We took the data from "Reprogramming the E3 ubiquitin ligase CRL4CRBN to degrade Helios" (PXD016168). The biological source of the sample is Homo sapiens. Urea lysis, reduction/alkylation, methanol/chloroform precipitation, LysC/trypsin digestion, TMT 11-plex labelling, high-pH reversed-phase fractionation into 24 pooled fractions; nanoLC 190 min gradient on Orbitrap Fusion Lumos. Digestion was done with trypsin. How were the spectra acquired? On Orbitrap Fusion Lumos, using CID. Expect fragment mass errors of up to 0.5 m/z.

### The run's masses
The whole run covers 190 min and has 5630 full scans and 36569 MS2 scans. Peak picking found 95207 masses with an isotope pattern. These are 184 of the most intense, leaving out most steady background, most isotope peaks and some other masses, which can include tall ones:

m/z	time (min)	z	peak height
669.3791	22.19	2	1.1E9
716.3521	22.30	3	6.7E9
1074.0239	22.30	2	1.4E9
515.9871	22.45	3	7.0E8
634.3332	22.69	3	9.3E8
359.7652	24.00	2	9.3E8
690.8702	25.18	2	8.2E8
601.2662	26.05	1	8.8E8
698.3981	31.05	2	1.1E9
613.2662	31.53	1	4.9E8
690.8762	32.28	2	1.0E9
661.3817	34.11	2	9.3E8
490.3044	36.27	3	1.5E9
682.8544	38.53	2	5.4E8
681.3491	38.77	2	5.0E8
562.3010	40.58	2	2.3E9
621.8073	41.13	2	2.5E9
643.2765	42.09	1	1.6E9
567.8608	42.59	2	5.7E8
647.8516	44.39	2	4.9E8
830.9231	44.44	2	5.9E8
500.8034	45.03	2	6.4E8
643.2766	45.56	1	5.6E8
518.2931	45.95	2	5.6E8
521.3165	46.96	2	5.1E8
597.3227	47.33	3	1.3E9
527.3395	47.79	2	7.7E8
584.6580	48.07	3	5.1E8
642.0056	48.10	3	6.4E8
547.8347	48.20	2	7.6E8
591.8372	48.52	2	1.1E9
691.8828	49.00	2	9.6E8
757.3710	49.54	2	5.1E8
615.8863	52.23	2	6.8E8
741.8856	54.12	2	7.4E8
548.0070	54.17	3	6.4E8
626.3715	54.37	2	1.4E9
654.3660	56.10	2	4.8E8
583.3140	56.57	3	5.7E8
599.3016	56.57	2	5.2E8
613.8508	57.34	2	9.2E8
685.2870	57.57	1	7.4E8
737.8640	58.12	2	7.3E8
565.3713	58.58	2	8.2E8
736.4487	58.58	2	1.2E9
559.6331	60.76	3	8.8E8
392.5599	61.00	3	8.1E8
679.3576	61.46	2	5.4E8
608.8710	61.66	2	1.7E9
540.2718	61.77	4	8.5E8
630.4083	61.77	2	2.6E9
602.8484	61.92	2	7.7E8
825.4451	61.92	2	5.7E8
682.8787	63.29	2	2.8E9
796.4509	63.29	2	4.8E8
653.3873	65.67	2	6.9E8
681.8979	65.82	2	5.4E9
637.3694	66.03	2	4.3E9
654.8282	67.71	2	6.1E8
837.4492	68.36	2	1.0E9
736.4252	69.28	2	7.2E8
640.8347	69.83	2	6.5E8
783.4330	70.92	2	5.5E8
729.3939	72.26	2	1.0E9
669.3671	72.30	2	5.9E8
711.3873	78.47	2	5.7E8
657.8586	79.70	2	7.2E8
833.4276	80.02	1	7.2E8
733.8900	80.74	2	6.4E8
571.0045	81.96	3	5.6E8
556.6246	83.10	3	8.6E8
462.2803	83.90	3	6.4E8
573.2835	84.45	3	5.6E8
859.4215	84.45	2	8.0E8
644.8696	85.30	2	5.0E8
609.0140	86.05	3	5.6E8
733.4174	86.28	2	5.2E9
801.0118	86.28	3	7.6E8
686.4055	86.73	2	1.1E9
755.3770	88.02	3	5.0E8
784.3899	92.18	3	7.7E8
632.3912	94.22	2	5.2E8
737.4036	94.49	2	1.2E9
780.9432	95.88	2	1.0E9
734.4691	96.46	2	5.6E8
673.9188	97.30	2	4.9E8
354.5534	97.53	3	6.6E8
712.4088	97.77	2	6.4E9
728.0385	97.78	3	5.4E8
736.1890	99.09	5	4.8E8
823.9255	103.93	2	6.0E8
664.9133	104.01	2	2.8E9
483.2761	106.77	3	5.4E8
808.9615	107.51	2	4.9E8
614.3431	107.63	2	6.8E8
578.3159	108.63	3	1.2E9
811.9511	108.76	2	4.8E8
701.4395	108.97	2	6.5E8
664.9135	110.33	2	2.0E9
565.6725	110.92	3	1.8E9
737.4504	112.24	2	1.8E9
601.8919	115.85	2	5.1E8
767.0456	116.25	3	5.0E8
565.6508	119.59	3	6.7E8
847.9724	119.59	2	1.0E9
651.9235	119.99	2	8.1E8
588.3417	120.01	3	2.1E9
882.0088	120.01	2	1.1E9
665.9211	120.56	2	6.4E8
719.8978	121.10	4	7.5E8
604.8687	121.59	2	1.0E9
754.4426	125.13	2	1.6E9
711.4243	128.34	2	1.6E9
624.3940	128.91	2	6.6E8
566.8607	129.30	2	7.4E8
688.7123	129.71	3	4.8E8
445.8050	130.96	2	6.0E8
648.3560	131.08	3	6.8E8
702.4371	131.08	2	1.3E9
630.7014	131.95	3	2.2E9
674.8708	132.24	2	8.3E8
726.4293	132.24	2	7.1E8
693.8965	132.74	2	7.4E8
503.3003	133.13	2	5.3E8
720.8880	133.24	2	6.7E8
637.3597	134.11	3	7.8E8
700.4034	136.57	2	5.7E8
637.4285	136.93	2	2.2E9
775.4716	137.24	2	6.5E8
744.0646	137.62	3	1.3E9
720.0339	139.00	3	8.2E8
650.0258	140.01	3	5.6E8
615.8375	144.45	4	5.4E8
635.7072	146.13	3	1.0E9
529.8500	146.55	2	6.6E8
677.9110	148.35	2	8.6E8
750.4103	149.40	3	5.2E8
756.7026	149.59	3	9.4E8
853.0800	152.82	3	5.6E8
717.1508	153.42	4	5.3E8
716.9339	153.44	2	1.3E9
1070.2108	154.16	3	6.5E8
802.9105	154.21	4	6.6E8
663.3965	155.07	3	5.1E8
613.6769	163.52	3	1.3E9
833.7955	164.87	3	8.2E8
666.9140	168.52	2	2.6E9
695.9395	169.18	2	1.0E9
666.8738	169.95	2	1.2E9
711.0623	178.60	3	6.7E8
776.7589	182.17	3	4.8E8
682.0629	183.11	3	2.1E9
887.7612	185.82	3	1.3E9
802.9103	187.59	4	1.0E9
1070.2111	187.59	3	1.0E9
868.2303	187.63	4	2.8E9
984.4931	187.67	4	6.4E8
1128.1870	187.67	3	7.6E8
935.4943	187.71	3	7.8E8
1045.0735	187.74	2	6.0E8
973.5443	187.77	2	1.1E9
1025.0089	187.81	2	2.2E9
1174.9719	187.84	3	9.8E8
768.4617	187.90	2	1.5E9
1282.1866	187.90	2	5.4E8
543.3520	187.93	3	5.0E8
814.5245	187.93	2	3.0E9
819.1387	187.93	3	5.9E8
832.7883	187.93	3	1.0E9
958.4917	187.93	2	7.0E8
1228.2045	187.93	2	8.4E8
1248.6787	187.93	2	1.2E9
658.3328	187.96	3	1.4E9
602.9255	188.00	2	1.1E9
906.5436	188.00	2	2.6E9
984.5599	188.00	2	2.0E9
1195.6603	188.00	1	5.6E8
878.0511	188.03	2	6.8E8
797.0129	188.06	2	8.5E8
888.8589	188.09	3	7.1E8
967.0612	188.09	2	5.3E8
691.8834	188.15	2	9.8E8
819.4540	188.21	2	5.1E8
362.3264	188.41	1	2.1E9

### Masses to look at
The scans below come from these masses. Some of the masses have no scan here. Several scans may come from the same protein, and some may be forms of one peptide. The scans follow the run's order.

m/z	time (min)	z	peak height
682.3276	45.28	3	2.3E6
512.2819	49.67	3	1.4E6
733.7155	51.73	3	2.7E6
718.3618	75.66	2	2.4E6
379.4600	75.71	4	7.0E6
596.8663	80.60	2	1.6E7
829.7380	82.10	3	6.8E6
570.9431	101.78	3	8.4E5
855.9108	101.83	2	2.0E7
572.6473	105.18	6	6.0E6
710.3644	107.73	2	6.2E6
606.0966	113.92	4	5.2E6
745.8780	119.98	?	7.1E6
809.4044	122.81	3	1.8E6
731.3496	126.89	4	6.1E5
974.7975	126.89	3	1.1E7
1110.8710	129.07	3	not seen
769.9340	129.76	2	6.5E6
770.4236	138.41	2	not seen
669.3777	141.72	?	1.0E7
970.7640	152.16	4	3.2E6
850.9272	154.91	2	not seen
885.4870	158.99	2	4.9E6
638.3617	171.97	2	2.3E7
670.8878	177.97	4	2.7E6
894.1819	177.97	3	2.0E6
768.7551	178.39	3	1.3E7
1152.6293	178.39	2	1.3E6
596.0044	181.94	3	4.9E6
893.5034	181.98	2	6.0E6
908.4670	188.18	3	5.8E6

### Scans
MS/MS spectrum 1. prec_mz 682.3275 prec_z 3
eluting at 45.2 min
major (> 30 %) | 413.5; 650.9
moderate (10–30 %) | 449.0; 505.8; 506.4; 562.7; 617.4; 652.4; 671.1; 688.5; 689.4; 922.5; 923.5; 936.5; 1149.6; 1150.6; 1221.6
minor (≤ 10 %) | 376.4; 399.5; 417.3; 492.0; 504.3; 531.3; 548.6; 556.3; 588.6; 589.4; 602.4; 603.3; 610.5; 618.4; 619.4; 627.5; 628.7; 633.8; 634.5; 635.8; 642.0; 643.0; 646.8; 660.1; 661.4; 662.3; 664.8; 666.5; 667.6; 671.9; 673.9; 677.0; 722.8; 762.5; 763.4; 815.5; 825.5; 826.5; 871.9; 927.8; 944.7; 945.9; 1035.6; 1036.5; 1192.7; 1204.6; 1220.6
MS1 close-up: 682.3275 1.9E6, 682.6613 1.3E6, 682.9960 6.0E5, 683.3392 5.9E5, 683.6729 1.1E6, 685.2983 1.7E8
Candidate peptides: {"[TMT6plex]-C[Carbamidomethyl]NLAHANLC[Carbamidomethyl]C[Carbamidomethyl]ANLER": 0.99}
Peaks accounted for:
| m/z | ion |
|---|---|
| 413.5 | b5++ |
| 417.3 | y3 |
| 449.0 | b6++ |
| 504.3 | b2 |
| 505.8 | b7++ |
| 531.3 | y4 |
| 562.7 | b8++ |
| 589.4 | a3 |
| 602.4 | y5 |
| 617.4 | b3 |
| 618.4 | b3 iso1 |
| 688.5 | b4 |
| 689.4 | b4 iso1 |
| 762.5 | y6 |
| 825.5 | b5 |
| 826.5 | b5 iso1 |
| 922.5 | y7 |
| 1035.6 | y8 |
| 1149.6 | y9 |
| 1220.6 | y10 |

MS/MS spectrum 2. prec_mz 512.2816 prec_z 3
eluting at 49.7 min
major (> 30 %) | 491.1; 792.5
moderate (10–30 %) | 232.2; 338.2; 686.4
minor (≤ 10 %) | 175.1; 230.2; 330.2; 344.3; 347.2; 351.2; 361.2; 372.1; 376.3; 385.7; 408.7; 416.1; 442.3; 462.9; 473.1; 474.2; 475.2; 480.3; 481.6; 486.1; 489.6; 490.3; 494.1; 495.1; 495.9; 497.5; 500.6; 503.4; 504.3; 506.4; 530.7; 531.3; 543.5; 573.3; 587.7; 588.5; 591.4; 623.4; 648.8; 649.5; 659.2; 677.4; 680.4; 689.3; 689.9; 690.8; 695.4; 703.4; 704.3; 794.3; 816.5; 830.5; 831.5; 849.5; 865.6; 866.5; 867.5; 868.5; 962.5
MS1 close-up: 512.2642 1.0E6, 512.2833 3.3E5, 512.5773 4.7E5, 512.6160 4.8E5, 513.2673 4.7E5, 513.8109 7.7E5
Candidate peptides: {"[TMT6plex]-MDPQEMVVK[TMT6plex]": 0.60, "[TMT6plex]-DANGVSRGVGFAR": 0.10}
Peaks accounted for (first sequence):
| m/z | ion |
|---|---|
| 361.2 | b1 |
| 376.3 | y1 |
| 506.4 | precursor-H2O+++ |

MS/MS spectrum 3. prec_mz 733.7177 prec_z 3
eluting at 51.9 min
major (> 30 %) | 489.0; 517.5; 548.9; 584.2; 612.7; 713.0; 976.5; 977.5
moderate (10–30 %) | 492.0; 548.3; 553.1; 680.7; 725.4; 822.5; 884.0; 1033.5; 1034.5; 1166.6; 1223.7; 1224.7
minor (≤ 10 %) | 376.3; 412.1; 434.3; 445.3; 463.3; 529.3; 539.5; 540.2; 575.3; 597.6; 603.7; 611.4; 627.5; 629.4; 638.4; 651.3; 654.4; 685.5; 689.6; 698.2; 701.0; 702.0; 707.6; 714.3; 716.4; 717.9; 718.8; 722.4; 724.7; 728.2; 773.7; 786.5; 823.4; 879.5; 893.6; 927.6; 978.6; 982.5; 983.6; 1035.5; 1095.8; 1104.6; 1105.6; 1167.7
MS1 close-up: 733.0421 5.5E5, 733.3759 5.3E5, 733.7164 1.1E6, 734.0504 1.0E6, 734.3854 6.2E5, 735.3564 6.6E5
Candidate peptides: {"[TMT6plex]-SQPSPQAGLAGPGPAGYSTAR": 0.99}
Peaks accounted for:
| m/z | ion |
|---|---|
| 434.3 | y4 |
| 445.3 | b2 |
| 489.0 | y10++ |
| 492.0 | b8++ |
| 517.5 | y11++ |
| 548.3 | b9++ |
| 553.1 | y12++ |
| 584.2 | b10++ |
| 611.4 | b4-H2O |
| 612.7 | b11++ |
| 629.4 | b4 |
| 654.4 | y6 |
| 689.6 | b13++ |
| 725.4 | y7 |
| 822.5 | y8 |
| 823.4 | y8 iso1 |
| 879.5 | y9 |
| 976.5 | y10 |
| 982.5 | b8 |
| 1033.5 | y11 |
| 1095.8 | b9 |
| 1104.6 | y12 |
| 1166.6 | b10 |
| 1167.7 | b10 iso1 |
| 1223.7 | b11 |

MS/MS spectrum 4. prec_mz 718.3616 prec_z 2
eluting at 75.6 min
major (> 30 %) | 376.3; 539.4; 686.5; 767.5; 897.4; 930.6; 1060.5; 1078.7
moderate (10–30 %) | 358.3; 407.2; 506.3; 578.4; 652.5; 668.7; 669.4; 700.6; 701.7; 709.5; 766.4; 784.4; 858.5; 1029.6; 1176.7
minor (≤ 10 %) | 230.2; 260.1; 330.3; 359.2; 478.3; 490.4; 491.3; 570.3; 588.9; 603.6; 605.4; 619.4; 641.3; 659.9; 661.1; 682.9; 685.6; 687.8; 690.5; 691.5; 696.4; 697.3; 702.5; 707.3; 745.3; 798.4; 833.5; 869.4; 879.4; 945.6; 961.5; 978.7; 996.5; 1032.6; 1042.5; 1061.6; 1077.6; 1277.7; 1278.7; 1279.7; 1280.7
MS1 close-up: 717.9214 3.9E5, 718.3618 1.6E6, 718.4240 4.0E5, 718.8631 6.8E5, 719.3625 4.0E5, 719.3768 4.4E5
Candidate peptides: {"VC[Carbamidomethyl]M[Oxidation]VYDLYK[TMT6plex]": 0.99}
Peaks accounted for:
| m/z | ion |
|---|---|
| 260.1 | b2 |
| 358.3 | y1-H2O |
| 376.3 | y1 |
| 407.2 | b3 |
| 478.3 | a4 |
| 506.3 | b4 |
| 539.4 | y2 |
| 588.9 | y7++ |
| 641.3 | a5 |
| 652.5 | y3 |
| 659.9 | y8-H2O++ |
| 669.4 | b5 |
| 709.5 | precursor-H2O++ |
| 766.4 | b6-H2O |
| 767.5 | y4 |
| 784.4 | b6 |
| 869.4 | a7 |
| 879.4 | b7-H2O |
| 897.4 | b7 |
| 930.6 | y5 |
| 1029.6 | y6 |
| 1032.6 | a8 |
| 1042.5 | b8-H2O |
| 1060.5 | b8 |
| 1061.6 | b8 iso1 |
| 1176.7 | y7 |

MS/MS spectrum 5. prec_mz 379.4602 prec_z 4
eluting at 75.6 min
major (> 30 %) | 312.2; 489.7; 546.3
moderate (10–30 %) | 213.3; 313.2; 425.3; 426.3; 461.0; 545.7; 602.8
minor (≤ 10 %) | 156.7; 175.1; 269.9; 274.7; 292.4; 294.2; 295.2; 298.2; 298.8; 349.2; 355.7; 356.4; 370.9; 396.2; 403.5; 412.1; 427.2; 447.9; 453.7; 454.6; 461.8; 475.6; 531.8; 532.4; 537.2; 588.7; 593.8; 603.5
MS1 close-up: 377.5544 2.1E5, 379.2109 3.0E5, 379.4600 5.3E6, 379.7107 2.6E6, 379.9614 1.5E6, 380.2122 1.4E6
Candidate peptides: {"[TMT6plex]-YRHFQELHR": 0.60}
Peaks accounted for:
| m/z | ion |
|---|---|
| 156.7 | y2++ |
| 175.1 | y1 |
| 213.3 | y3++ |
| 294.2 | y2-H2O |
| 312.2 | y2 |
| 425.3 | y3 |
| 532.4 | b2-NH3 |
| 545.7 | b6++ |
| 602.8 | b7++ |

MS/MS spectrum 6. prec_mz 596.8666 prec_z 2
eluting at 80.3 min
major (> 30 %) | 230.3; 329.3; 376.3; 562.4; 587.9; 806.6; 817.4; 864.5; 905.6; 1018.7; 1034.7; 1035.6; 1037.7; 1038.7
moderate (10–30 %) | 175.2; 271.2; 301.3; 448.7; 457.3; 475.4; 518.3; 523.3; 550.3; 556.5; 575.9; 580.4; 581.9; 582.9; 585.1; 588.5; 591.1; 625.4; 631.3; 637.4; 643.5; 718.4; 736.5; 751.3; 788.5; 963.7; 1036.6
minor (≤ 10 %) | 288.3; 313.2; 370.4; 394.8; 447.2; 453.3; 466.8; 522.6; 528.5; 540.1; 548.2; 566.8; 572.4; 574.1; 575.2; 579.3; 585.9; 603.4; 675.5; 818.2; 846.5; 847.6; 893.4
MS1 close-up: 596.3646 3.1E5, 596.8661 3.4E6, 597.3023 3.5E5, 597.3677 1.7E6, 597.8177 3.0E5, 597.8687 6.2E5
Candidate peptides: {"[TMT6plex]-VQVSYVIR": 0.99}
Peaks accounted for:
| m/z | ion |
|---|---|
| 175.2 | y1 |
| 271.2 | y2-NH3 |
| 288.3 | y2 |
| 301.3 | a1 |
| 329.3 | b1 |
| 370.4 | y3-NH3 |
| 457.3 | b2 |
| 528.5 | a3 |
| 550.3 | y4 |
| 556.5 | b3 |
| 587.9 | precursor-H2O++ |
| 625.4 | b4-H2O |
| 637.4 | y5 |
| 643.5 | b4 |
| 736.5 | y6 |
| 788.5 | b5-H2O |
| 806.6 | b5 |
| 846.5 | y7-H2O |
| 864.5 | y7 |
| 905.6 | b6 |
| 1018.7 | b7 |

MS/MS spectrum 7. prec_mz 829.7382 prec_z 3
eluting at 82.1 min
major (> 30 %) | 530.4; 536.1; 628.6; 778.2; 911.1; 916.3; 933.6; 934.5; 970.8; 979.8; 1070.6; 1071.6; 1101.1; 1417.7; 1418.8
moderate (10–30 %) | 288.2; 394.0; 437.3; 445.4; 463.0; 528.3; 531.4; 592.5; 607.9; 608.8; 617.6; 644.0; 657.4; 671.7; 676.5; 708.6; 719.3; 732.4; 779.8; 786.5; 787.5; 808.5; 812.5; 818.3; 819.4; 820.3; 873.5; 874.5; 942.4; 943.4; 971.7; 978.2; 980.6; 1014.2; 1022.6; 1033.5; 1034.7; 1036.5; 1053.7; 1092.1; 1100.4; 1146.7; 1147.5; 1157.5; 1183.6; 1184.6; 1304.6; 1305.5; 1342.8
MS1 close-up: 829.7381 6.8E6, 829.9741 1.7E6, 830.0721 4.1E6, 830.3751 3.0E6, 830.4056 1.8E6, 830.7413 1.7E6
Candidate peptides: {"[TMT6plex]-SQPDESC[Carbamidomethyl]LSALHNSSDLELR": 0.99}
Peaks accounted for:
| m/z | ion |
|---|---|
| 288.2 | y2 |
| 445.4 | b2 |
| 530.4 | y4 |
| 536.1 | y9++ |
| 592.5 | y10++ |
| 617.6 | b9++ |
| 657.4 | b4 |
| 671.7 | y12++ |
| 732.4 | y6 |
| 778.2 | b12++ |
| 786.5 | b5 |
| 787.5 | b5 iso1 |
| 819.4 | y7 |
| 820.3 | y7 iso1 |
| 873.5 | b6 |
| 874.5 | b6 iso1 |
| 916.3 | y16++ |
| 933.6 | y8 |
| 934.5 | y8 iso1 |
| 979.8 | b16++ |
| 1033.5 | b7 |
| 1070.6 | y9 |
| 1071.6 | y9 iso1 |
| 1146.7 | b8 |
| 1183.6 | y10 |
| 1184.6 | y10 iso1 |
| 1304.6 | b10 |
| 1305.5 | b10 iso1 |
| 1417.7 | b11 |
| 1418.8 | b11 iso1 |

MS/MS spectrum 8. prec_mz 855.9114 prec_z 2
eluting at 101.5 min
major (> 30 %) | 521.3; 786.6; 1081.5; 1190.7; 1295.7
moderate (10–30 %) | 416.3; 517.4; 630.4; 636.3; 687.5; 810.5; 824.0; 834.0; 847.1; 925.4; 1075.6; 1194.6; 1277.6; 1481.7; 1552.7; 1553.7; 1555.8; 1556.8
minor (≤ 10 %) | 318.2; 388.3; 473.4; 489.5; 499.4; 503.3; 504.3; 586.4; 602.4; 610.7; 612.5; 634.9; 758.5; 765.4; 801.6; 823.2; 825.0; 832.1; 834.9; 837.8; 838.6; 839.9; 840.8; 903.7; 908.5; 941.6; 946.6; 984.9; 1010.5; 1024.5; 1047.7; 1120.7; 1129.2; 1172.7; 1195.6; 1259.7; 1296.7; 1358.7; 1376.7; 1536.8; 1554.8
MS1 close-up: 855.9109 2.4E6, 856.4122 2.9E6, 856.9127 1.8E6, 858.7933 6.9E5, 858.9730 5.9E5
Candidate peptides: {"[TMT6plex]-WTIGVC[Carbamidomethyl]EDSVC[Carbamidomethyl]R": 0.99}
Peaks accounted for:
| m/z | ion |
|---|---|
| 318.2 | y2-NH3 |
| 388.3 | a1 |
| 416.3 | b1 |
| 489.5 | a2 |
| 499.4 | b2-H2O |
| 503.3 | y4-H2O |
| 517.4 | b2 |
| 521.3 | y4 |
| 602.4 | a3 |
| 612.5 | b3-H2O |
| 630.4 | b3 |
| 636.3 | y5 |
| 687.5 | b4 |
| 758.5 | a5 |
| 765.4 | y6 |
| 786.6 | b5 |
| 847.1 | precursor-H2O++ |
| 925.4 | y7 |
| 946.6 | b6 |
| 1024.5 | y8 |
| 1047.7 | a7 |
| 1075.6 | b7 |
| 1081.5 | y9 |
| 1172.7 | b8-H2O |
| 1190.7 | b8 |
| 1194.6 | y10 |
| 1195.6 | y10 iso1 |
| 1259.7 | b9-H2O |
| 1277.6 | b9 |
| 1295.7 | y11 |
| 1296.7 | y11 iso1 |
| 1358.7 | b10-H2O |
| 1376.7 | b10 |
| 1536.8 | b11 |

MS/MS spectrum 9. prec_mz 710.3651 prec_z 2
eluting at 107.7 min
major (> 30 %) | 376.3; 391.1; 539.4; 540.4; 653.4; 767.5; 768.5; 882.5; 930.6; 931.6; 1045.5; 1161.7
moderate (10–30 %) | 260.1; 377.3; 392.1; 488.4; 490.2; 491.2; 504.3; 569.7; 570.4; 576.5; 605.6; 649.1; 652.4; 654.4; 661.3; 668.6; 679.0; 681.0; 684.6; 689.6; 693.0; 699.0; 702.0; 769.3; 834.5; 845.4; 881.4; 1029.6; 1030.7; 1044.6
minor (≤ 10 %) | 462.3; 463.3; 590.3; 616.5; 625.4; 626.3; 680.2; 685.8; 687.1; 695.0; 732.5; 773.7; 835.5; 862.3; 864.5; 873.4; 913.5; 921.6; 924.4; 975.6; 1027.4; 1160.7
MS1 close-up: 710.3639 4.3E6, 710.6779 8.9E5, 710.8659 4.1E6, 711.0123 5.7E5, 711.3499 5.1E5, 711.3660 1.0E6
Relative to scan 4, the neutral mass is about 15.99 Da lighter. Recurring here: that scan's b2, y1, y2, y3, y4, y5 and y6. Moved by the same mass: scan 4's b3 to 391.1, b4 to 490.2, b5 to 653.4, b6 to 768.5, b7 to 881.4.
Candidate peptides: {"VC[Carbamidomethyl]MVYDLYK[TMT6plex]": 0.99}
Peaks accounted for:
| m/z | ion |
|---|---|
| 260.1 | b2 |
| 376.3 | y1 |
| 377.3 | y1 iso1 |
| 391.1 | b3 |
| 392.1 | b3 iso1 |
| 462.3 | a4 |
| 490.2 | b4 |
| 539.4 | y2 |
| 625.4 | a5 |
| 652.4 | y3 |
| 653.4 | b5 |
| 654.4 | b5 iso1 |
| 767.5 | y4 |
| 768.5 | b6 |
| 769.3 | b6 iso1 |
| 864.5 | b7-NH3 |
| 881.4 | b7 |
| 913.5 | y5-NH3 |
| 930.6 | y5 |
| 1027.4 | b8-NH3 |
| 1029.6 | y6 |
| 1044.6 | b8 |
| 1160.7 | y7 |

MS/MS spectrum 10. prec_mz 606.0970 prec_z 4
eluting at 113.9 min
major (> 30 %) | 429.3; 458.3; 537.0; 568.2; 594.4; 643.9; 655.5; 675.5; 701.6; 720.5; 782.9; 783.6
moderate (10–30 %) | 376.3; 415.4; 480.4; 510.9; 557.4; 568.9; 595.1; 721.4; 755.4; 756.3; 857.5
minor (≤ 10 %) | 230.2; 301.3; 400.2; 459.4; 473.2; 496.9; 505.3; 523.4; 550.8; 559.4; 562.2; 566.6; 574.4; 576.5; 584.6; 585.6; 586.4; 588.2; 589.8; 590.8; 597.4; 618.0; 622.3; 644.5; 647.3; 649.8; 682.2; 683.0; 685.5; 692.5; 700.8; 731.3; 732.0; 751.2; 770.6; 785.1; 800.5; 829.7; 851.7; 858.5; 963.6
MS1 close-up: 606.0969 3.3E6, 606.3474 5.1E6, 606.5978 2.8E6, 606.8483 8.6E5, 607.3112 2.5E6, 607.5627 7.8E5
Candidate peptides: {"[TMT6plex]-IDVYHYDVDIK[TMT6plex]PEK[TMT6plex]": 0.99}
Peaks accounted for:
| m/z | ion |
|---|---|
| 376.3 | y1 |
| 429.3 | b5++ |
| 458.3 | b2 |
| 459.4 | b2 iso1 |
| 480.4 | y4++ |
| 505.3 | y2 |
| 510.9 | b6++ |
| 537.0 | y5++ |
| 557.4 | b3 |
| 568.2 | b7++ or y10+++ |
| 594.4 | y6++ |
| 618.0 | b8++ |
| 643.9 | y7++ |
| 655.5 | y12+++ |
| 675.5 | b9++ |
| 701.6 | y8++ |
| 720.5 | b4 |
| 721.4 | b4 iso1 |
| 732.0 | b10++ |
| 782.9 | y9++ |
| 851.7 | y10++ |
| 857.5 | b5 |
| 858.5 | b5 iso1 |

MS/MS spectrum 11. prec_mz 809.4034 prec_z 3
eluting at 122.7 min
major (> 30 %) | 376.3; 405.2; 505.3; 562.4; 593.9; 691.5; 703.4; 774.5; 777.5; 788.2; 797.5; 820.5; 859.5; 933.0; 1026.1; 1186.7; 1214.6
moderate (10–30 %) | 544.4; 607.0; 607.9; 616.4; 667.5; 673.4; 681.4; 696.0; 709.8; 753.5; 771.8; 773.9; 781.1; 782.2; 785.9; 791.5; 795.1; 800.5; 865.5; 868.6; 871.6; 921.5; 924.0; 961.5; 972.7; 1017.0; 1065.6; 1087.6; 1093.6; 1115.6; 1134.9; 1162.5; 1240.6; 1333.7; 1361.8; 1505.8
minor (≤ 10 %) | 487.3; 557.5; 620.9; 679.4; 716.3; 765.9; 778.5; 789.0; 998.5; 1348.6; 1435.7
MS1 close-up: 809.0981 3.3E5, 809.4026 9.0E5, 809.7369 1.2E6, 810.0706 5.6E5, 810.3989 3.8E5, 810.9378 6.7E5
Candidate peptides: {"[TMT6plex]-GSLESPATDVFGS[Formyl]TEEGEK[TMT6plex]": 0.80}
Peaks accounted for:
| m/z | ion |
|---|---|
| 376.3 | y1 |
| 505.3 | y2 |
| 544.4 | b9++ or y3-H2O |
| 562.4 | y3 |
| 593.9 | b10++ |
| 616.4 | b4 |
| 620.9 | y9++ |
| 667.5 | b11++ |
| 673.4 | y4-H2O |
| 691.5 | y4 |
| 696.0 | b12++ |
| 703.4 | b5 |
| 753.5 | b13++ |
| 795.1 | b14-H2O++ |
| 800.5 | b6 |
| 820.5 | y5 |
| 859.5 | b15-H2O++ |
| 868.6 | b15++ |
| 871.6 | b7 |
| 921.5 | y6 |
| 924.0 | b16-H2O++ |
| 933.0 | b16++ |
| 961.5 | b17++ or y16-H2O++ |
| 972.7 | b8 |
| 1017.0 | b18-H2O++ |
| 1026.1 | b18++ |
| 1087.6 | b9 |
| 1093.6 | y8 |
| 1186.7 | b10 |
| 1240.6 | y9 |
| 1333.7 | b11 |
| 1505.8 | b13 |

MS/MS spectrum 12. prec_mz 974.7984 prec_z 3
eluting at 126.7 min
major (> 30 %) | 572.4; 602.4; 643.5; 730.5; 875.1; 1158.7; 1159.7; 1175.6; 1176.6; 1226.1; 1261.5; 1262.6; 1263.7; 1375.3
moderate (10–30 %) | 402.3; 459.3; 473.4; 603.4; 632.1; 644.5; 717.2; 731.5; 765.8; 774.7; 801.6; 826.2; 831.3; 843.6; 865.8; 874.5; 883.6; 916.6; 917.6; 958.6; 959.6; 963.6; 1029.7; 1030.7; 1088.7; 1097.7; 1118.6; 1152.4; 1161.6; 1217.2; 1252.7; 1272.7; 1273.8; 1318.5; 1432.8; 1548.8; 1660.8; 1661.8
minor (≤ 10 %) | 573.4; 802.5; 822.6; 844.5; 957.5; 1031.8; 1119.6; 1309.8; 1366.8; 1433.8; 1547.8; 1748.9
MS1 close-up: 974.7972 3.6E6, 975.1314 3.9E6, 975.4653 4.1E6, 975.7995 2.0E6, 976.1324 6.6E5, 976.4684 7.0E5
Candidate peptides: {"[TMT6plex]-GATLAGTDLENC[Carbamidomethyl]DLSGC[Carbamidomethyl]DLQEANLR": 0.99}
Peaks accounted for:
| m/z | ion |
|---|---|
| 402.3 | y3 |
| 459.3 | b3 |
| 473.4 | y4 |
| 572.4 | b4 |
| 573.4 | b4 iso1 |
| 602.4 | y5 |
| 603.4 | y5 iso1 |
| 632.1 | y11++ |
| 643.5 | b5 |
| 644.5 | b5 iso1 |
| 717.2 | b12++ |
| 730.5 | y6 |
| 731.5 | y6 iso1 |
| 774.7 | b13++ |
| 801.6 | b7 |
| 802.5 | b7 iso1 |
| 826.2 | y14++ |
| 831.3 | b14++ |
| 843.6 | y7 |
| 844.5 | y7 iso1 |
| 916.6 | b8 |
| 917.6 | b8 iso1 |
| 958.6 | y8 |
| 959.6 | y8 iso1 |
| 1029.7 | b9 |
| 1030.7 | b9 iso1 |
| 1118.6 | y9 |
| 1119.6 | y9 iso1 |
| 1158.7 | b10 |
| 1159.7 | b10 iso1 |
| 1175.6 | y10 |
| 1176.6 | y10 iso1 |
| 1261.5 | b22++ |
| 1262.6 | y11 |
| 1263.7 | y11 iso1 |
| 1272.7 | b11 |
| 1273.8 | b11 iso1 |
| 1318.5 | b23++ or y24++ |
| 1432.8 | b12 |
| 1433.8 | b12 iso1 |
| 1547.8 | b13 |
| 1548.8 | b13 iso1 |
| 1660.8 | b14 |

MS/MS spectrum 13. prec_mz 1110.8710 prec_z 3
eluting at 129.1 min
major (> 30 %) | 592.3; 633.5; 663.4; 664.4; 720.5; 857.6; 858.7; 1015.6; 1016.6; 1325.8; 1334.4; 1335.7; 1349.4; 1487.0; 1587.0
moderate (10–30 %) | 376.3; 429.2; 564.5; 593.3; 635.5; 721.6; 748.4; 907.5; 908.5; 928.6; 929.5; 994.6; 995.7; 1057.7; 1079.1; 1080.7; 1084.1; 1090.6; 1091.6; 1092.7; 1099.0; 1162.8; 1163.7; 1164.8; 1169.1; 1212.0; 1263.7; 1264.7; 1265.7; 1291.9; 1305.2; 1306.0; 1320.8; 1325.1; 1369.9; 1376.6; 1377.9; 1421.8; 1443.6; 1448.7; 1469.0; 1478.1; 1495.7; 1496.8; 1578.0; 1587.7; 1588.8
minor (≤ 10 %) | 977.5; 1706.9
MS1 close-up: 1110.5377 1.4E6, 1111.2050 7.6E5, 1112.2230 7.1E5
Candidate peptides: {"[TMT6plex]-QSFAPFSNPGNAEEEC[Carbamidomethyl]ATFSAHSGSLK[TMT6plex] at M+2": 0.80, "[TMT6plex]-QSFAPFSNPGN[Deamidated]AEEEC[Carbamidomethyl]ATFSAHSGSLK[TMT6plex] at M+1": 0.15}
Peaks accounted for (first sequence):
| m/z | ion |
|---|---|
| 376.3 | y1 |
| 429.2 | y6++ |
| 592.3 | b3 |
| 593.3 | b3 iso1 |
| 633.5 | y4 |
| 663.4 | b4 |
| 664.4 | b4 iso1 |
| 720.5 | y5 |
| 721.6 | y5 iso1 |
| 857.6 | y6 |
| 858.7 | y6 iso1 |
| 907.5 | b6 |
| 908.5 | b6 iso1 |
| 928.6 | y7 |
| 929.5 | y7 iso1 |
| 994.6 | b7 |
| 995.7 | b7 iso1 |
| 1015.6 | y8 |
| 1084.1 | b18++ |
| 1090.6 | b8-H2O |
| 1091.6 | b8-NH3 |
| 1162.8 | y9 |
| 1212.0 | y21++ |
| 1263.7 | y10 |
| 1264.7 | y10 iso1 |
| 1305.2 | b22++ |
| 1376.6 | b11 |

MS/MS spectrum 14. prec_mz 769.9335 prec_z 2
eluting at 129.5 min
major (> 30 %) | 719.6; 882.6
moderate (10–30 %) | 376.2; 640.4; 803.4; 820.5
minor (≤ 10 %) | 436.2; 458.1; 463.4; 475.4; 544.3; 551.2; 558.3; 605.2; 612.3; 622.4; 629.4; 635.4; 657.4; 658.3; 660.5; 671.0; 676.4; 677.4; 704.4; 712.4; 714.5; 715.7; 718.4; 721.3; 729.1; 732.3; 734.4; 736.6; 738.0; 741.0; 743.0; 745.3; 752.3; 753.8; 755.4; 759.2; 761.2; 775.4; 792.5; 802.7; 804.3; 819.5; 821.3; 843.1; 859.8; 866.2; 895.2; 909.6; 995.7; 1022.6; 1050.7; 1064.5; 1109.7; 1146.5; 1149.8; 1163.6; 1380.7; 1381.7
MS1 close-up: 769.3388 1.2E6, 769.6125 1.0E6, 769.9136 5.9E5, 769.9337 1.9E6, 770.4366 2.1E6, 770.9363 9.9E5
Candidate peptides: {"VVAC[Carbamidomethyl]NLYPFVK[TMT6plex]": 0.99}
Peaks accounted for:
| m/z | ion |
|---|---|
| 376.2 | y1 |
| 475.4 | y2 |
| 622.4 | y3 |
| 635.4 | y8++ |
| 640.4 | b6-NH3 |
| 657.4 | b6 |
| 658.3 | b6 iso1 |
| 671.0 | y9++ |
| 719.6 | y4 |
| 761.2 | precursor-H2O++ |
| 792.5 | a7 |
| 803.4 | b7-NH3 |
| 804.3 | b7-NH3 iso1 |
| 820.5 | b7 |
| 821.3 | b7 iso1 |
| 882.6 | y5 |
| 995.7 | y6 |
| 1109.7 | y7 |
| 1146.5 | b10-NH3 |
| 1163.6 | b10 |

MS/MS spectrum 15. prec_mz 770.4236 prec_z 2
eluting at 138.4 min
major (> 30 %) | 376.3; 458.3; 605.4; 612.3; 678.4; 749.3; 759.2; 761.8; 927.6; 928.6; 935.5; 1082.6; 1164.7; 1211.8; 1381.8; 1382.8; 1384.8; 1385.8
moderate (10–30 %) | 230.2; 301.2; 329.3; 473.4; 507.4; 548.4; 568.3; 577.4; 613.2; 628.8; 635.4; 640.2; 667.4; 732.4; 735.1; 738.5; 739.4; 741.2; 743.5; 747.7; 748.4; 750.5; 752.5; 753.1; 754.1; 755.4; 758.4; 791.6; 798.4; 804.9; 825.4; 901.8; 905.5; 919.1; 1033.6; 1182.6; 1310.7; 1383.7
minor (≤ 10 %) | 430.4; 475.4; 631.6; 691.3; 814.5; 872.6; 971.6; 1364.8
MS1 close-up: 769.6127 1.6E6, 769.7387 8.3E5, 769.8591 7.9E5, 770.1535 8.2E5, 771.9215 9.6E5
Candidate peptides: {"[TMT6plex]-VEFWNQMK[TMT6plex]": 0.99}
Peaks accounted for:
| m/z | ion |
|---|---|
| 301.2 | a1 |
| 329.3 | b1 |
| 376.3 | y1 |
| 430.4 | a2 |
| 458.3 | b2 |
| 507.4 | y2 |
| 577.4 | a3 |
| 605.4 | b3 |
| 635.4 | y3 |
| 749.3 | y4 |
| 750.5 | y4 iso1 |
| 761.8 | precursor-H2O++ |
| 791.6 | b4 |
| 905.5 | b5 |
| 935.5 | y5 |
| 1033.6 | b6 |
| 1082.6 | y6 |
| 1164.7 | b7 |
| 1211.8 | y7 |

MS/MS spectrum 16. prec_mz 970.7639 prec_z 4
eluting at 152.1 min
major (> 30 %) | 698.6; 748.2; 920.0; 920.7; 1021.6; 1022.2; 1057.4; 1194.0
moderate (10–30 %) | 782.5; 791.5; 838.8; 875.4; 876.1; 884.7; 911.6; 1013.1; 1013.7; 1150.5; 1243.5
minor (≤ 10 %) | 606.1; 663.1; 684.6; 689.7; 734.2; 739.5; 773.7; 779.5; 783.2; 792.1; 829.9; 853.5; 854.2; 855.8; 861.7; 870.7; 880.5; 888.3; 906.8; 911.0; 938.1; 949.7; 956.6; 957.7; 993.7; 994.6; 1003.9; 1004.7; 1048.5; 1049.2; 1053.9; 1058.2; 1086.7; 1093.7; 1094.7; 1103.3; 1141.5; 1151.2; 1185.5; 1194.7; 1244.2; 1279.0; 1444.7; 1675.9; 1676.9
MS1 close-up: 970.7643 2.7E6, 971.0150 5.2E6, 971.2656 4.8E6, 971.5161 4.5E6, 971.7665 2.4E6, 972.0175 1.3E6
Candidate peptides: {"[TMT6plex]-INNAHTIGC[Carbamidomethyl]NAVSWAPAVVPGSLIDHPSGQK[TMT6plex]PN": 0.99}
Peaks accounted for:
| m/z | ion |
|---|---|
| 663.1 | b10++ |
| 698.6 | b11++ |
| 748.2 | b12++ |
| 779.5 | b5 |
| 782.5 | b13-H2O++ |
| 791.5 | b13++ |
| 838.8 | y14++ |
| 875.4 | b14-H2O++ |
| 880.5 | b6 |
| 884.7 | b14++ |
| 888.3 | y15++ |
| 911.0 | b15-H2O++ |
| 920.0 | b15++ |
| 956.6 | y7 |
| 957.7 | y7 iso1 |
| 993.7 | b7 |
| 994.6 | b7 iso1 |
| 1003.9 | b17++ |
| 1021.6 | y18++ |
| 1057.4 | y19++ |
| 1093.7 | y8 |
| 1094.7 | y8 iso1 |
| 1103.3 | b19++ |
| 1150.5 | y20++ |
| 1194.0 | y21++ |
| 1243.5 | y22++ |
| 1279.0 | y23++ |
| 1675.9 | y14 |
| 1676.9 | y14 iso1 |

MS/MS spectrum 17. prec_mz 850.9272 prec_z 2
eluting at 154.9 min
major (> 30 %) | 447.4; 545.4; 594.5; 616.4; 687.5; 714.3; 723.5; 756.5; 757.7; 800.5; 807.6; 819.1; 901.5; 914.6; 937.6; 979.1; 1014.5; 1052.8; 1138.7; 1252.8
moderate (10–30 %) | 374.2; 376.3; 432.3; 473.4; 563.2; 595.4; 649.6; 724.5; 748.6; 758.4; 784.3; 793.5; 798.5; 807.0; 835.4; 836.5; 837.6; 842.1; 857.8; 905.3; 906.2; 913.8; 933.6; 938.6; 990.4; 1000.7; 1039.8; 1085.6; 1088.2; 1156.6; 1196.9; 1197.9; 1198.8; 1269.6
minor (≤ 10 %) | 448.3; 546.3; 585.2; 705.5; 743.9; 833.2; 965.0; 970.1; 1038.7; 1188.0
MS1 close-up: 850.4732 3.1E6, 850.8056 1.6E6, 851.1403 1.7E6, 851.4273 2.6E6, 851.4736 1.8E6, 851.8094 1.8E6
Candidate peptides: {"[Acetyl]-M[Oxidation]MQNPQILAALQER": 0.90, "[Acetyl]-MM[Oxidation]QNPQILAALQER": 0.05}
Peaks accounted for (first sequence):
| m/z | ion |
|---|---|
| 432.3 | y3 |
| 545.4 | y4 |
| 563.2 | b4 |
| 616.4 | y5 |
| 687.5 | y6 |
| 756.5 | y13++ |
| 800.5 | y7 |
| 842.1 | precursor-H2O++ |
| 901.5 | b7 |
| 1014.5 | b8 |
| 1085.6 | b9 |
| 1138.7 | y10 |
| 1156.6 | b10 |
| 1252.8 | y11 |
| 1269.6 | b11 |

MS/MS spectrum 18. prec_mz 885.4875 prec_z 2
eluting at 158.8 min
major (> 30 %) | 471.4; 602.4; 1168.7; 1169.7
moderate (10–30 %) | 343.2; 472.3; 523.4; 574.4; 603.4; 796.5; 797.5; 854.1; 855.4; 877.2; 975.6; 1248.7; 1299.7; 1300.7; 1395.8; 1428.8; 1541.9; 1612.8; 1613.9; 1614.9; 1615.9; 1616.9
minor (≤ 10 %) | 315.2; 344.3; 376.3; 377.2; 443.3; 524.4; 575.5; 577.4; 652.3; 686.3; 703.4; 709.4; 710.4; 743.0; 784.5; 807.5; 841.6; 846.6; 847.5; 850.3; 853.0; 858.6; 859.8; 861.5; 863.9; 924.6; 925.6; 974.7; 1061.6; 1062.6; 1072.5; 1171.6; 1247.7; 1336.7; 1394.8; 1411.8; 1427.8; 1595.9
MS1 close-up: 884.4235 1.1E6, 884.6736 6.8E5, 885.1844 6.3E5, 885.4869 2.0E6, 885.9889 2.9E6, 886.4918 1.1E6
Candidate peptides: {"[TMT6plex]-LQMPFQSGEFK[TMT6plex]": 0.99}
Peaks accounted for:
| m/z | ion |
|---|---|
| 315.2 | a1 |
| 343.2 | b1 |
| 376.3 | y1 |
| 443.3 | a2 |
| 471.4 | b2 |
| 472.3 | b2 iso1 |
| 523.4 | y2 |
| 574.4 | a3 |
| 602.4 | b3 |
| 603.4 | b3 iso1 |
| 652.3 | y3 |
| 709.4 | y4 |
| 796.5 | y5 |
| 846.6 | b5 |
| 924.6 | y6 |
| 974.7 | b6 |
| 1061.6 | b7 |
| 1168.7 | y8 |
| 1247.7 | b9 |
| 1299.7 | y9 |
| 1394.8 | b10 |
| 1427.8 | y10 |

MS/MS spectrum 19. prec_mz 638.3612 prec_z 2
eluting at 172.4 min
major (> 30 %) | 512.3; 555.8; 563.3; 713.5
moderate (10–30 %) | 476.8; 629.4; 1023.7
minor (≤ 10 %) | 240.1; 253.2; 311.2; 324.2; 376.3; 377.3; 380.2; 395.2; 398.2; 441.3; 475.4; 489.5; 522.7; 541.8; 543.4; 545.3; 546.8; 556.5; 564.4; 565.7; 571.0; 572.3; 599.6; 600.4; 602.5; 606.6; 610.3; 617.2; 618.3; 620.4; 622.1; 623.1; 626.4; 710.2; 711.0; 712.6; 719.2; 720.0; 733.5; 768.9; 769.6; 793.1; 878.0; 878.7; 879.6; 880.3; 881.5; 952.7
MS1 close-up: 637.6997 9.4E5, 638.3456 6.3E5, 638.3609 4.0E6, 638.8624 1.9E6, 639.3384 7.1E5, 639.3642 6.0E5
Candidate peptides: {"[TMT6plex]-EALGIPAAASF": 0.99}
Peaks accounted for:
| m/z | ion |
|---|---|
| 253.2 | y2 |
| 324.2 | y3 |
| 395.2 | y4 |
| 543.4 | b3 |
| 545.3 | y6-H2O |
| 563.3 | y6 |
| 564.4 | y6 iso1 |
| 572.3 | a4 |
| 629.4 | precursor-H2O++ |
| 713.5 | b5 |
| 733.5 | y8 |
| 881.5 | b7 |
| 952.7 | b8 |
| 1023.7 | b9 |

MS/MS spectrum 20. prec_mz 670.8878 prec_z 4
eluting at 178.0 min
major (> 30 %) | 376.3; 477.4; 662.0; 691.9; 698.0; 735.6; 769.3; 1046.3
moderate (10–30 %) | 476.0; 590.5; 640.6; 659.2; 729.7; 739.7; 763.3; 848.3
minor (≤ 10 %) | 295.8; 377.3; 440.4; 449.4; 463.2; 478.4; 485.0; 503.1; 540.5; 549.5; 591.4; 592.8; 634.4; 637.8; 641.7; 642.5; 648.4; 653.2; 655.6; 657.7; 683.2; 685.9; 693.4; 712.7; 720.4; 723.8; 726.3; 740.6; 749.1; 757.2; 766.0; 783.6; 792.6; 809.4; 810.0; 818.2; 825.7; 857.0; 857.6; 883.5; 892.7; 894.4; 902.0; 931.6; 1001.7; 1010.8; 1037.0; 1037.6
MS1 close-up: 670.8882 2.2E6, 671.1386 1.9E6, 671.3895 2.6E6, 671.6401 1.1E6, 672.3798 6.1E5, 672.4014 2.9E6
Candidate peptides: {"[TMT6plex]-ILAIVGTAESNSEHPLGTAITK[TMT6plex]": 0.99}
Peaks accounted for:
| m/z | ion |
|---|---|
| 295.8 | y3++ |
| 376.3 | y1 |
| 377.3 | y1 iso1 |
| 477.4 | y2 |
| 478.4 | y2 iso1 |
| 549.5 | b9++ |
| 590.5 | y3 |
| 591.4 | y3 iso1 |
| 640.6 | b4 |
| 641.7 | b4 iso1 |
| 691.9 | y11++ |
| 739.7 | b5 |
| 740.6 | b5 iso1 |
| 792.6 | y13++ |
| 848.3 | y14-H2O++ |
| 892.7 | y15++ |
| 931.6 | b16++ |
| 1010.8 | b18++ |
| 1046.3 | b19++ |

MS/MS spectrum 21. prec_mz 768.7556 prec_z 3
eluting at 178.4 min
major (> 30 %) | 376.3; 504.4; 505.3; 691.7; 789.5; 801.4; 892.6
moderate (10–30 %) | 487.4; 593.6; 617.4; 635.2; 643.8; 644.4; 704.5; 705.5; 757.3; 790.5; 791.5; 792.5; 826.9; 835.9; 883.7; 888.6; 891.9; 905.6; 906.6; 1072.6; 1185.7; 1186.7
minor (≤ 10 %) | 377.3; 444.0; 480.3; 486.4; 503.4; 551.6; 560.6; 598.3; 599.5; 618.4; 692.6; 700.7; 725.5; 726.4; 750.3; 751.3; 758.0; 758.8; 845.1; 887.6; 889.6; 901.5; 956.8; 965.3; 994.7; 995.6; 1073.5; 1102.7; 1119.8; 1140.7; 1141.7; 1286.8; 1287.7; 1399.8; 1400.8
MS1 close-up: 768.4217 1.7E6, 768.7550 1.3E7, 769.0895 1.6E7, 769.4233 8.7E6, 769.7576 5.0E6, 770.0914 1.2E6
Candidate peptides: {"[TMT6plex]-DTEDVPWITLNSSIQK[TMT6plex]": 0.99}
Peaks accounted for:
| m/z | ion |
|---|---|
| 376.3 | y1 |
| 377.3 | y1 iso1 |
| 486.4 | y2-H2O |
| 487.4 | y2-NH3 |
| 504.4 | y2 |
| 505.3 | y2 iso1 |
| 560.6 | y8++ |
| 593.6 | b8++ |
| 617.4 | y3 |
| 618.4 | y3 iso1 |
| 643.8 | b9++ |
| 691.7 | b10-H2O++ |
| 700.7 | b10++ |
| 704.5 | y4 |
| 705.5 | y4 iso1 |
| 757.3 | b11++ |
| 789.5 | b5 |
| 790.5 | b5 iso1 |
| 791.5 | y5 |
| 801.4 | b12++ |
| 887.6 | y6-H2O |
| 888.6 | y6-NH3 |
| 889.6 | y6-NH3 iso1 |
| 891.9 | b14-H2O++ |
| 905.6 | y6 |
| 906.6 | y6 iso1 |
| 1072.6 | b7 |
| 1102.7 | y8-NH3 |
| 1119.8 | y8 |
| 1185.7 | b8 |
| 1286.8 | b9 |
| 1399.8 | b10 |

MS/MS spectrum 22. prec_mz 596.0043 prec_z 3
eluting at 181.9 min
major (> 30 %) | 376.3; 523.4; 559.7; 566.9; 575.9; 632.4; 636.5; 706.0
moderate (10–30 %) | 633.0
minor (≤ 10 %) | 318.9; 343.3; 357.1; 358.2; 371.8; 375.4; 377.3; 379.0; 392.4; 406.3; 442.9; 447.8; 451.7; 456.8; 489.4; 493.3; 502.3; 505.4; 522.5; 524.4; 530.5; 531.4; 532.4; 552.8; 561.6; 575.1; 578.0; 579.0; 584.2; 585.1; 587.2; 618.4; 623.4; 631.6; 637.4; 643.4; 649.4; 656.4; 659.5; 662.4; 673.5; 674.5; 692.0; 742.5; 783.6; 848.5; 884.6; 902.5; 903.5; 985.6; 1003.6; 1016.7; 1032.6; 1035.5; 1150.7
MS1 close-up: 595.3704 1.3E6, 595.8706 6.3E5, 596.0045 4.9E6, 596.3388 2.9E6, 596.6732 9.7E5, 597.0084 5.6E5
Candidate peptides: {"[TMT6plex]-AVDQVC[Carbamidomethyl]TFLFK[TMT6plex]": 0.99}
Peaks accounted for:
| m/z | ion |
|---|---|
| 371.8 | b5++ |
| 376.3 | y1 |
| 377.3 | y1 iso1 |
| 392.4 | y4++ |
| 451.7 | b6++ |
| 493.3 | b7-H2O++ |
| 502.3 | b7++ |
| 523.4 | y2 |
| 524.4 | y2 iso1 |
| 566.9 | b8-H2O++ |
| 575.9 | b8++ |
| 623.4 | b9-H2O++ |
| 632.4 | b9++ |
| 636.5 | y3 |
| 637.4 | y3 iso1 |
| 706.0 | b10++ |
| 742.5 | b5 |
| 783.6 | y4 |
| 884.6 | y5 |
| 902.5 | b6 |
| 903.5 | b6 iso1 |
| 985.6 | b7-H2O |
| 1003.6 | b7 |
| 1150.7 | b8 |

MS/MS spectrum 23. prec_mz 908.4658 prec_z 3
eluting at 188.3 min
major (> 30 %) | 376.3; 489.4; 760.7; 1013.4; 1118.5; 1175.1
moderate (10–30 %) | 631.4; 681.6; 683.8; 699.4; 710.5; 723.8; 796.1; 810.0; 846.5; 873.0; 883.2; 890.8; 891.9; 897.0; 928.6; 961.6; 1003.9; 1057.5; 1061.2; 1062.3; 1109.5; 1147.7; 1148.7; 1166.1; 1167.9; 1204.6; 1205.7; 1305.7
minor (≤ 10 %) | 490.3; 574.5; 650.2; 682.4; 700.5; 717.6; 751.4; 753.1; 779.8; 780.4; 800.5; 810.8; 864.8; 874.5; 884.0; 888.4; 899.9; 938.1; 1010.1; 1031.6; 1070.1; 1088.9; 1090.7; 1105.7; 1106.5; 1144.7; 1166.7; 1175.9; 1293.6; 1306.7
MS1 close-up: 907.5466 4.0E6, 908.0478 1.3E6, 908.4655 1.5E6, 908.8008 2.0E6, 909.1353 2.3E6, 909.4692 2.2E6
Candidate peptides: {"AEISNAIDQYVTGTIGEDEDLIK[TMT6plex]": 0.99}
Peaks accounted for:
| m/z | ion |
|---|---|
| 376.3 | y1 |
| 489.4 | y2 |
| 490.3 | y2 iso1 |
| 574.5 | y8++ |
| 681.6 | y10++ or b13++ |
| 699.4 | b7 |
| 717.6 | y4 |
| 751.4 | y12-H2O++ |
| 760.7 | y12++ |
| 810.0 | y13++ |
| 846.5 | y5 |
| 873.0 | b17-H2O++ |
| 961.6 | y6 |
| 1013.4 | y16++ |
| 1090.7 | y7 |
| 1147.7 | y8 |
| 1204.6 | b11 |
| 1205.7 | y20++ |
| 1305.7 | b12 |
| 1306.7 | b12 iso1 |

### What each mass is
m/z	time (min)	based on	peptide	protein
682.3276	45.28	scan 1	[TMT6plex]-C[Carbamidomethyl]NLAHANLC[Carbamidomethyl]C[Carbamidomethyl]ANLER	KCTD9
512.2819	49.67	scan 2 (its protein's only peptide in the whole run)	[TMT6plex]-MDPQEMVVK[TMT6plex] (uncertain)	CYSRT1, if the peptide is right (rests on one peptide)
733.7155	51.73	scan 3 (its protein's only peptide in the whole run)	[TMT6plex]-SQPSPQAGLAGPGPAGYSTAR	SYNJ1 (rests on one peptide)
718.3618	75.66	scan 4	VC[Carbamidomethyl]M[Oxidation]VYDLYK[TMT6plex]	ATIC
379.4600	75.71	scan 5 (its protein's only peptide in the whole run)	[TMT6plex]-YRHFQELHR (uncertain)	PLD2, if the peptide is right (rests on one peptide)
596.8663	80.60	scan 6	[TMT6plex]-VQVSYVIR	WDR48
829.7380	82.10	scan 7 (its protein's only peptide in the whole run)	[TMT6plex]-SQPDESC[Carbamidomethyl]LSALHNSSDLELR	LMTK2 (rests on one peptide)
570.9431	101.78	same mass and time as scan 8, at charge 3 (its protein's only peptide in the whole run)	[TMT6plex]-WTIGVC[Carbamidomethyl]EDSVC[Carbamidomethyl]R	TRIM27 (rests on one peptide)
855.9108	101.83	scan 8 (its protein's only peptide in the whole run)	[TMT6plex]-WTIGVC[Carbamidomethyl]EDSVC[Carbamidomethyl]R	TRIM27 (rests on one peptide)
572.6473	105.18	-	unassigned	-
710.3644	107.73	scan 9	VC[Carbamidomethyl]MVYDLYK[TMT6plex]	ATIC
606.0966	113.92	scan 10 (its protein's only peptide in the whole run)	[TMT6plex]-IDVYHYDVDIK[TMT6plex]PEK[TMT6plex]	AGO4 (rests on one peptide)
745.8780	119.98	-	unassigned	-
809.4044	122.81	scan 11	[TMT6plex]-GSLESPATDVFGS[Formyl]TEEGEK[TMT6plex] (uncertain)	PSMD12, if the peptide is right
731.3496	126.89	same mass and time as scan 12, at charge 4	[TMT6plex]-GATLAGTDLENC[Carbamidomethyl]DLSGC[Carbamidomethyl]DLQEANLR	KCTD9
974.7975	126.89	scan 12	[TMT6plex]-GATLAGTDLENC[Carbamidomethyl]DLSGC[Carbamidomethyl]DLQEANLR	KCTD9
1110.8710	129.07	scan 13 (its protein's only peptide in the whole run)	[TMT6plex]-QSFAPFSNPGNAEEEC[Carbamidomethyl]ATFSAHSGSLK[TMT6plex] at M+2 (uncertain)	BRCA1 (rests on one peptide)
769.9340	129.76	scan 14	VVAC[Carbamidomethyl]NLYPFVK[TMT6plex]	ATIC
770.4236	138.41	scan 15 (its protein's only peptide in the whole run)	[TMT6plex]-VEFWNQMK[TMT6plex]	TMEM101 (rests on one peptide)
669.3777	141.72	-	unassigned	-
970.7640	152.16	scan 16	[TMT6plex]-INNAHTIGC[Carbamidomethyl]NAVSWAPAVVPGSLIDHPSGQK[TMT6plex]PN	SEC13
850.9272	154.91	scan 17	[Acetyl]-M[Oxidation]MQNPQILAALQER (site uncertain)	NAP1L1
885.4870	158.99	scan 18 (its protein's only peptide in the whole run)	[TMT6plex]-LQMPFQSGEFK[TMT6plex]	POLRMT (rests on one peptide)
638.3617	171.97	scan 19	[TMT6plex]-EALGIPAAASF	ATIC
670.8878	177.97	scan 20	[TMT6plex]-ILAIVGTAESNSEHPLGTAITK[TMT6plex]	ATP7A
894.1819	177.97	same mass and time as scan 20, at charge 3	[TMT6plex]-ILAIVGTAESNSEHPLGTAITK[TMT6plex]	ATP7A
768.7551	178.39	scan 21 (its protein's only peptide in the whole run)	[TMT6plex]-DTEDVPWITLNSSIQK[TMT6plex]	BRCA1 (rests on one peptide)
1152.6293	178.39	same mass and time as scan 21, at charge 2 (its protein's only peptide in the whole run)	[TMT6plex]-DTEDVPWITLNSSIQK[TMT6plex]	BRCA1 (rests on one peptide)
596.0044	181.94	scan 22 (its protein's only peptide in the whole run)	[TMT6plex]-AVDQVC[Carbamidomethyl]TFLFK[TMT6plex]	RNF113A (rests on one peptide)
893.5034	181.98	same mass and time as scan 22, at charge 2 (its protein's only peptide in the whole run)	[TMT6plex]-AVDQVC[Carbamidomethyl]TFLFK[TMT6plex]	RNF113A (rests on one peptide)
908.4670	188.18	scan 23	AEISNAIDQYVTGTIGEDEDLIK[TMT6plex]	ATIC

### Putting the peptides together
- Scans 1 and 12: 2 peptides of BTB/POZ domain-containing protein KCTD9 (KCTD9, Q7L273). These scans cover residues 248-262 and 342-366 of its 389 residues.
- Scans 4, 9, 14, 19 and 23: 4 peptides of Bifunctional purine biosynthesis protein ATIC (ATIC, P31939). These scans cover residues 98-108, 255-265, 286-294 and 485-507 of its 592 residues.
- Scans 13 and 21: 2 peptides of Breast cancer type 1 susceptibility protein (BRCA1, P38398). These scans cover residues 366-381 and 867-893 of its 1863 residues.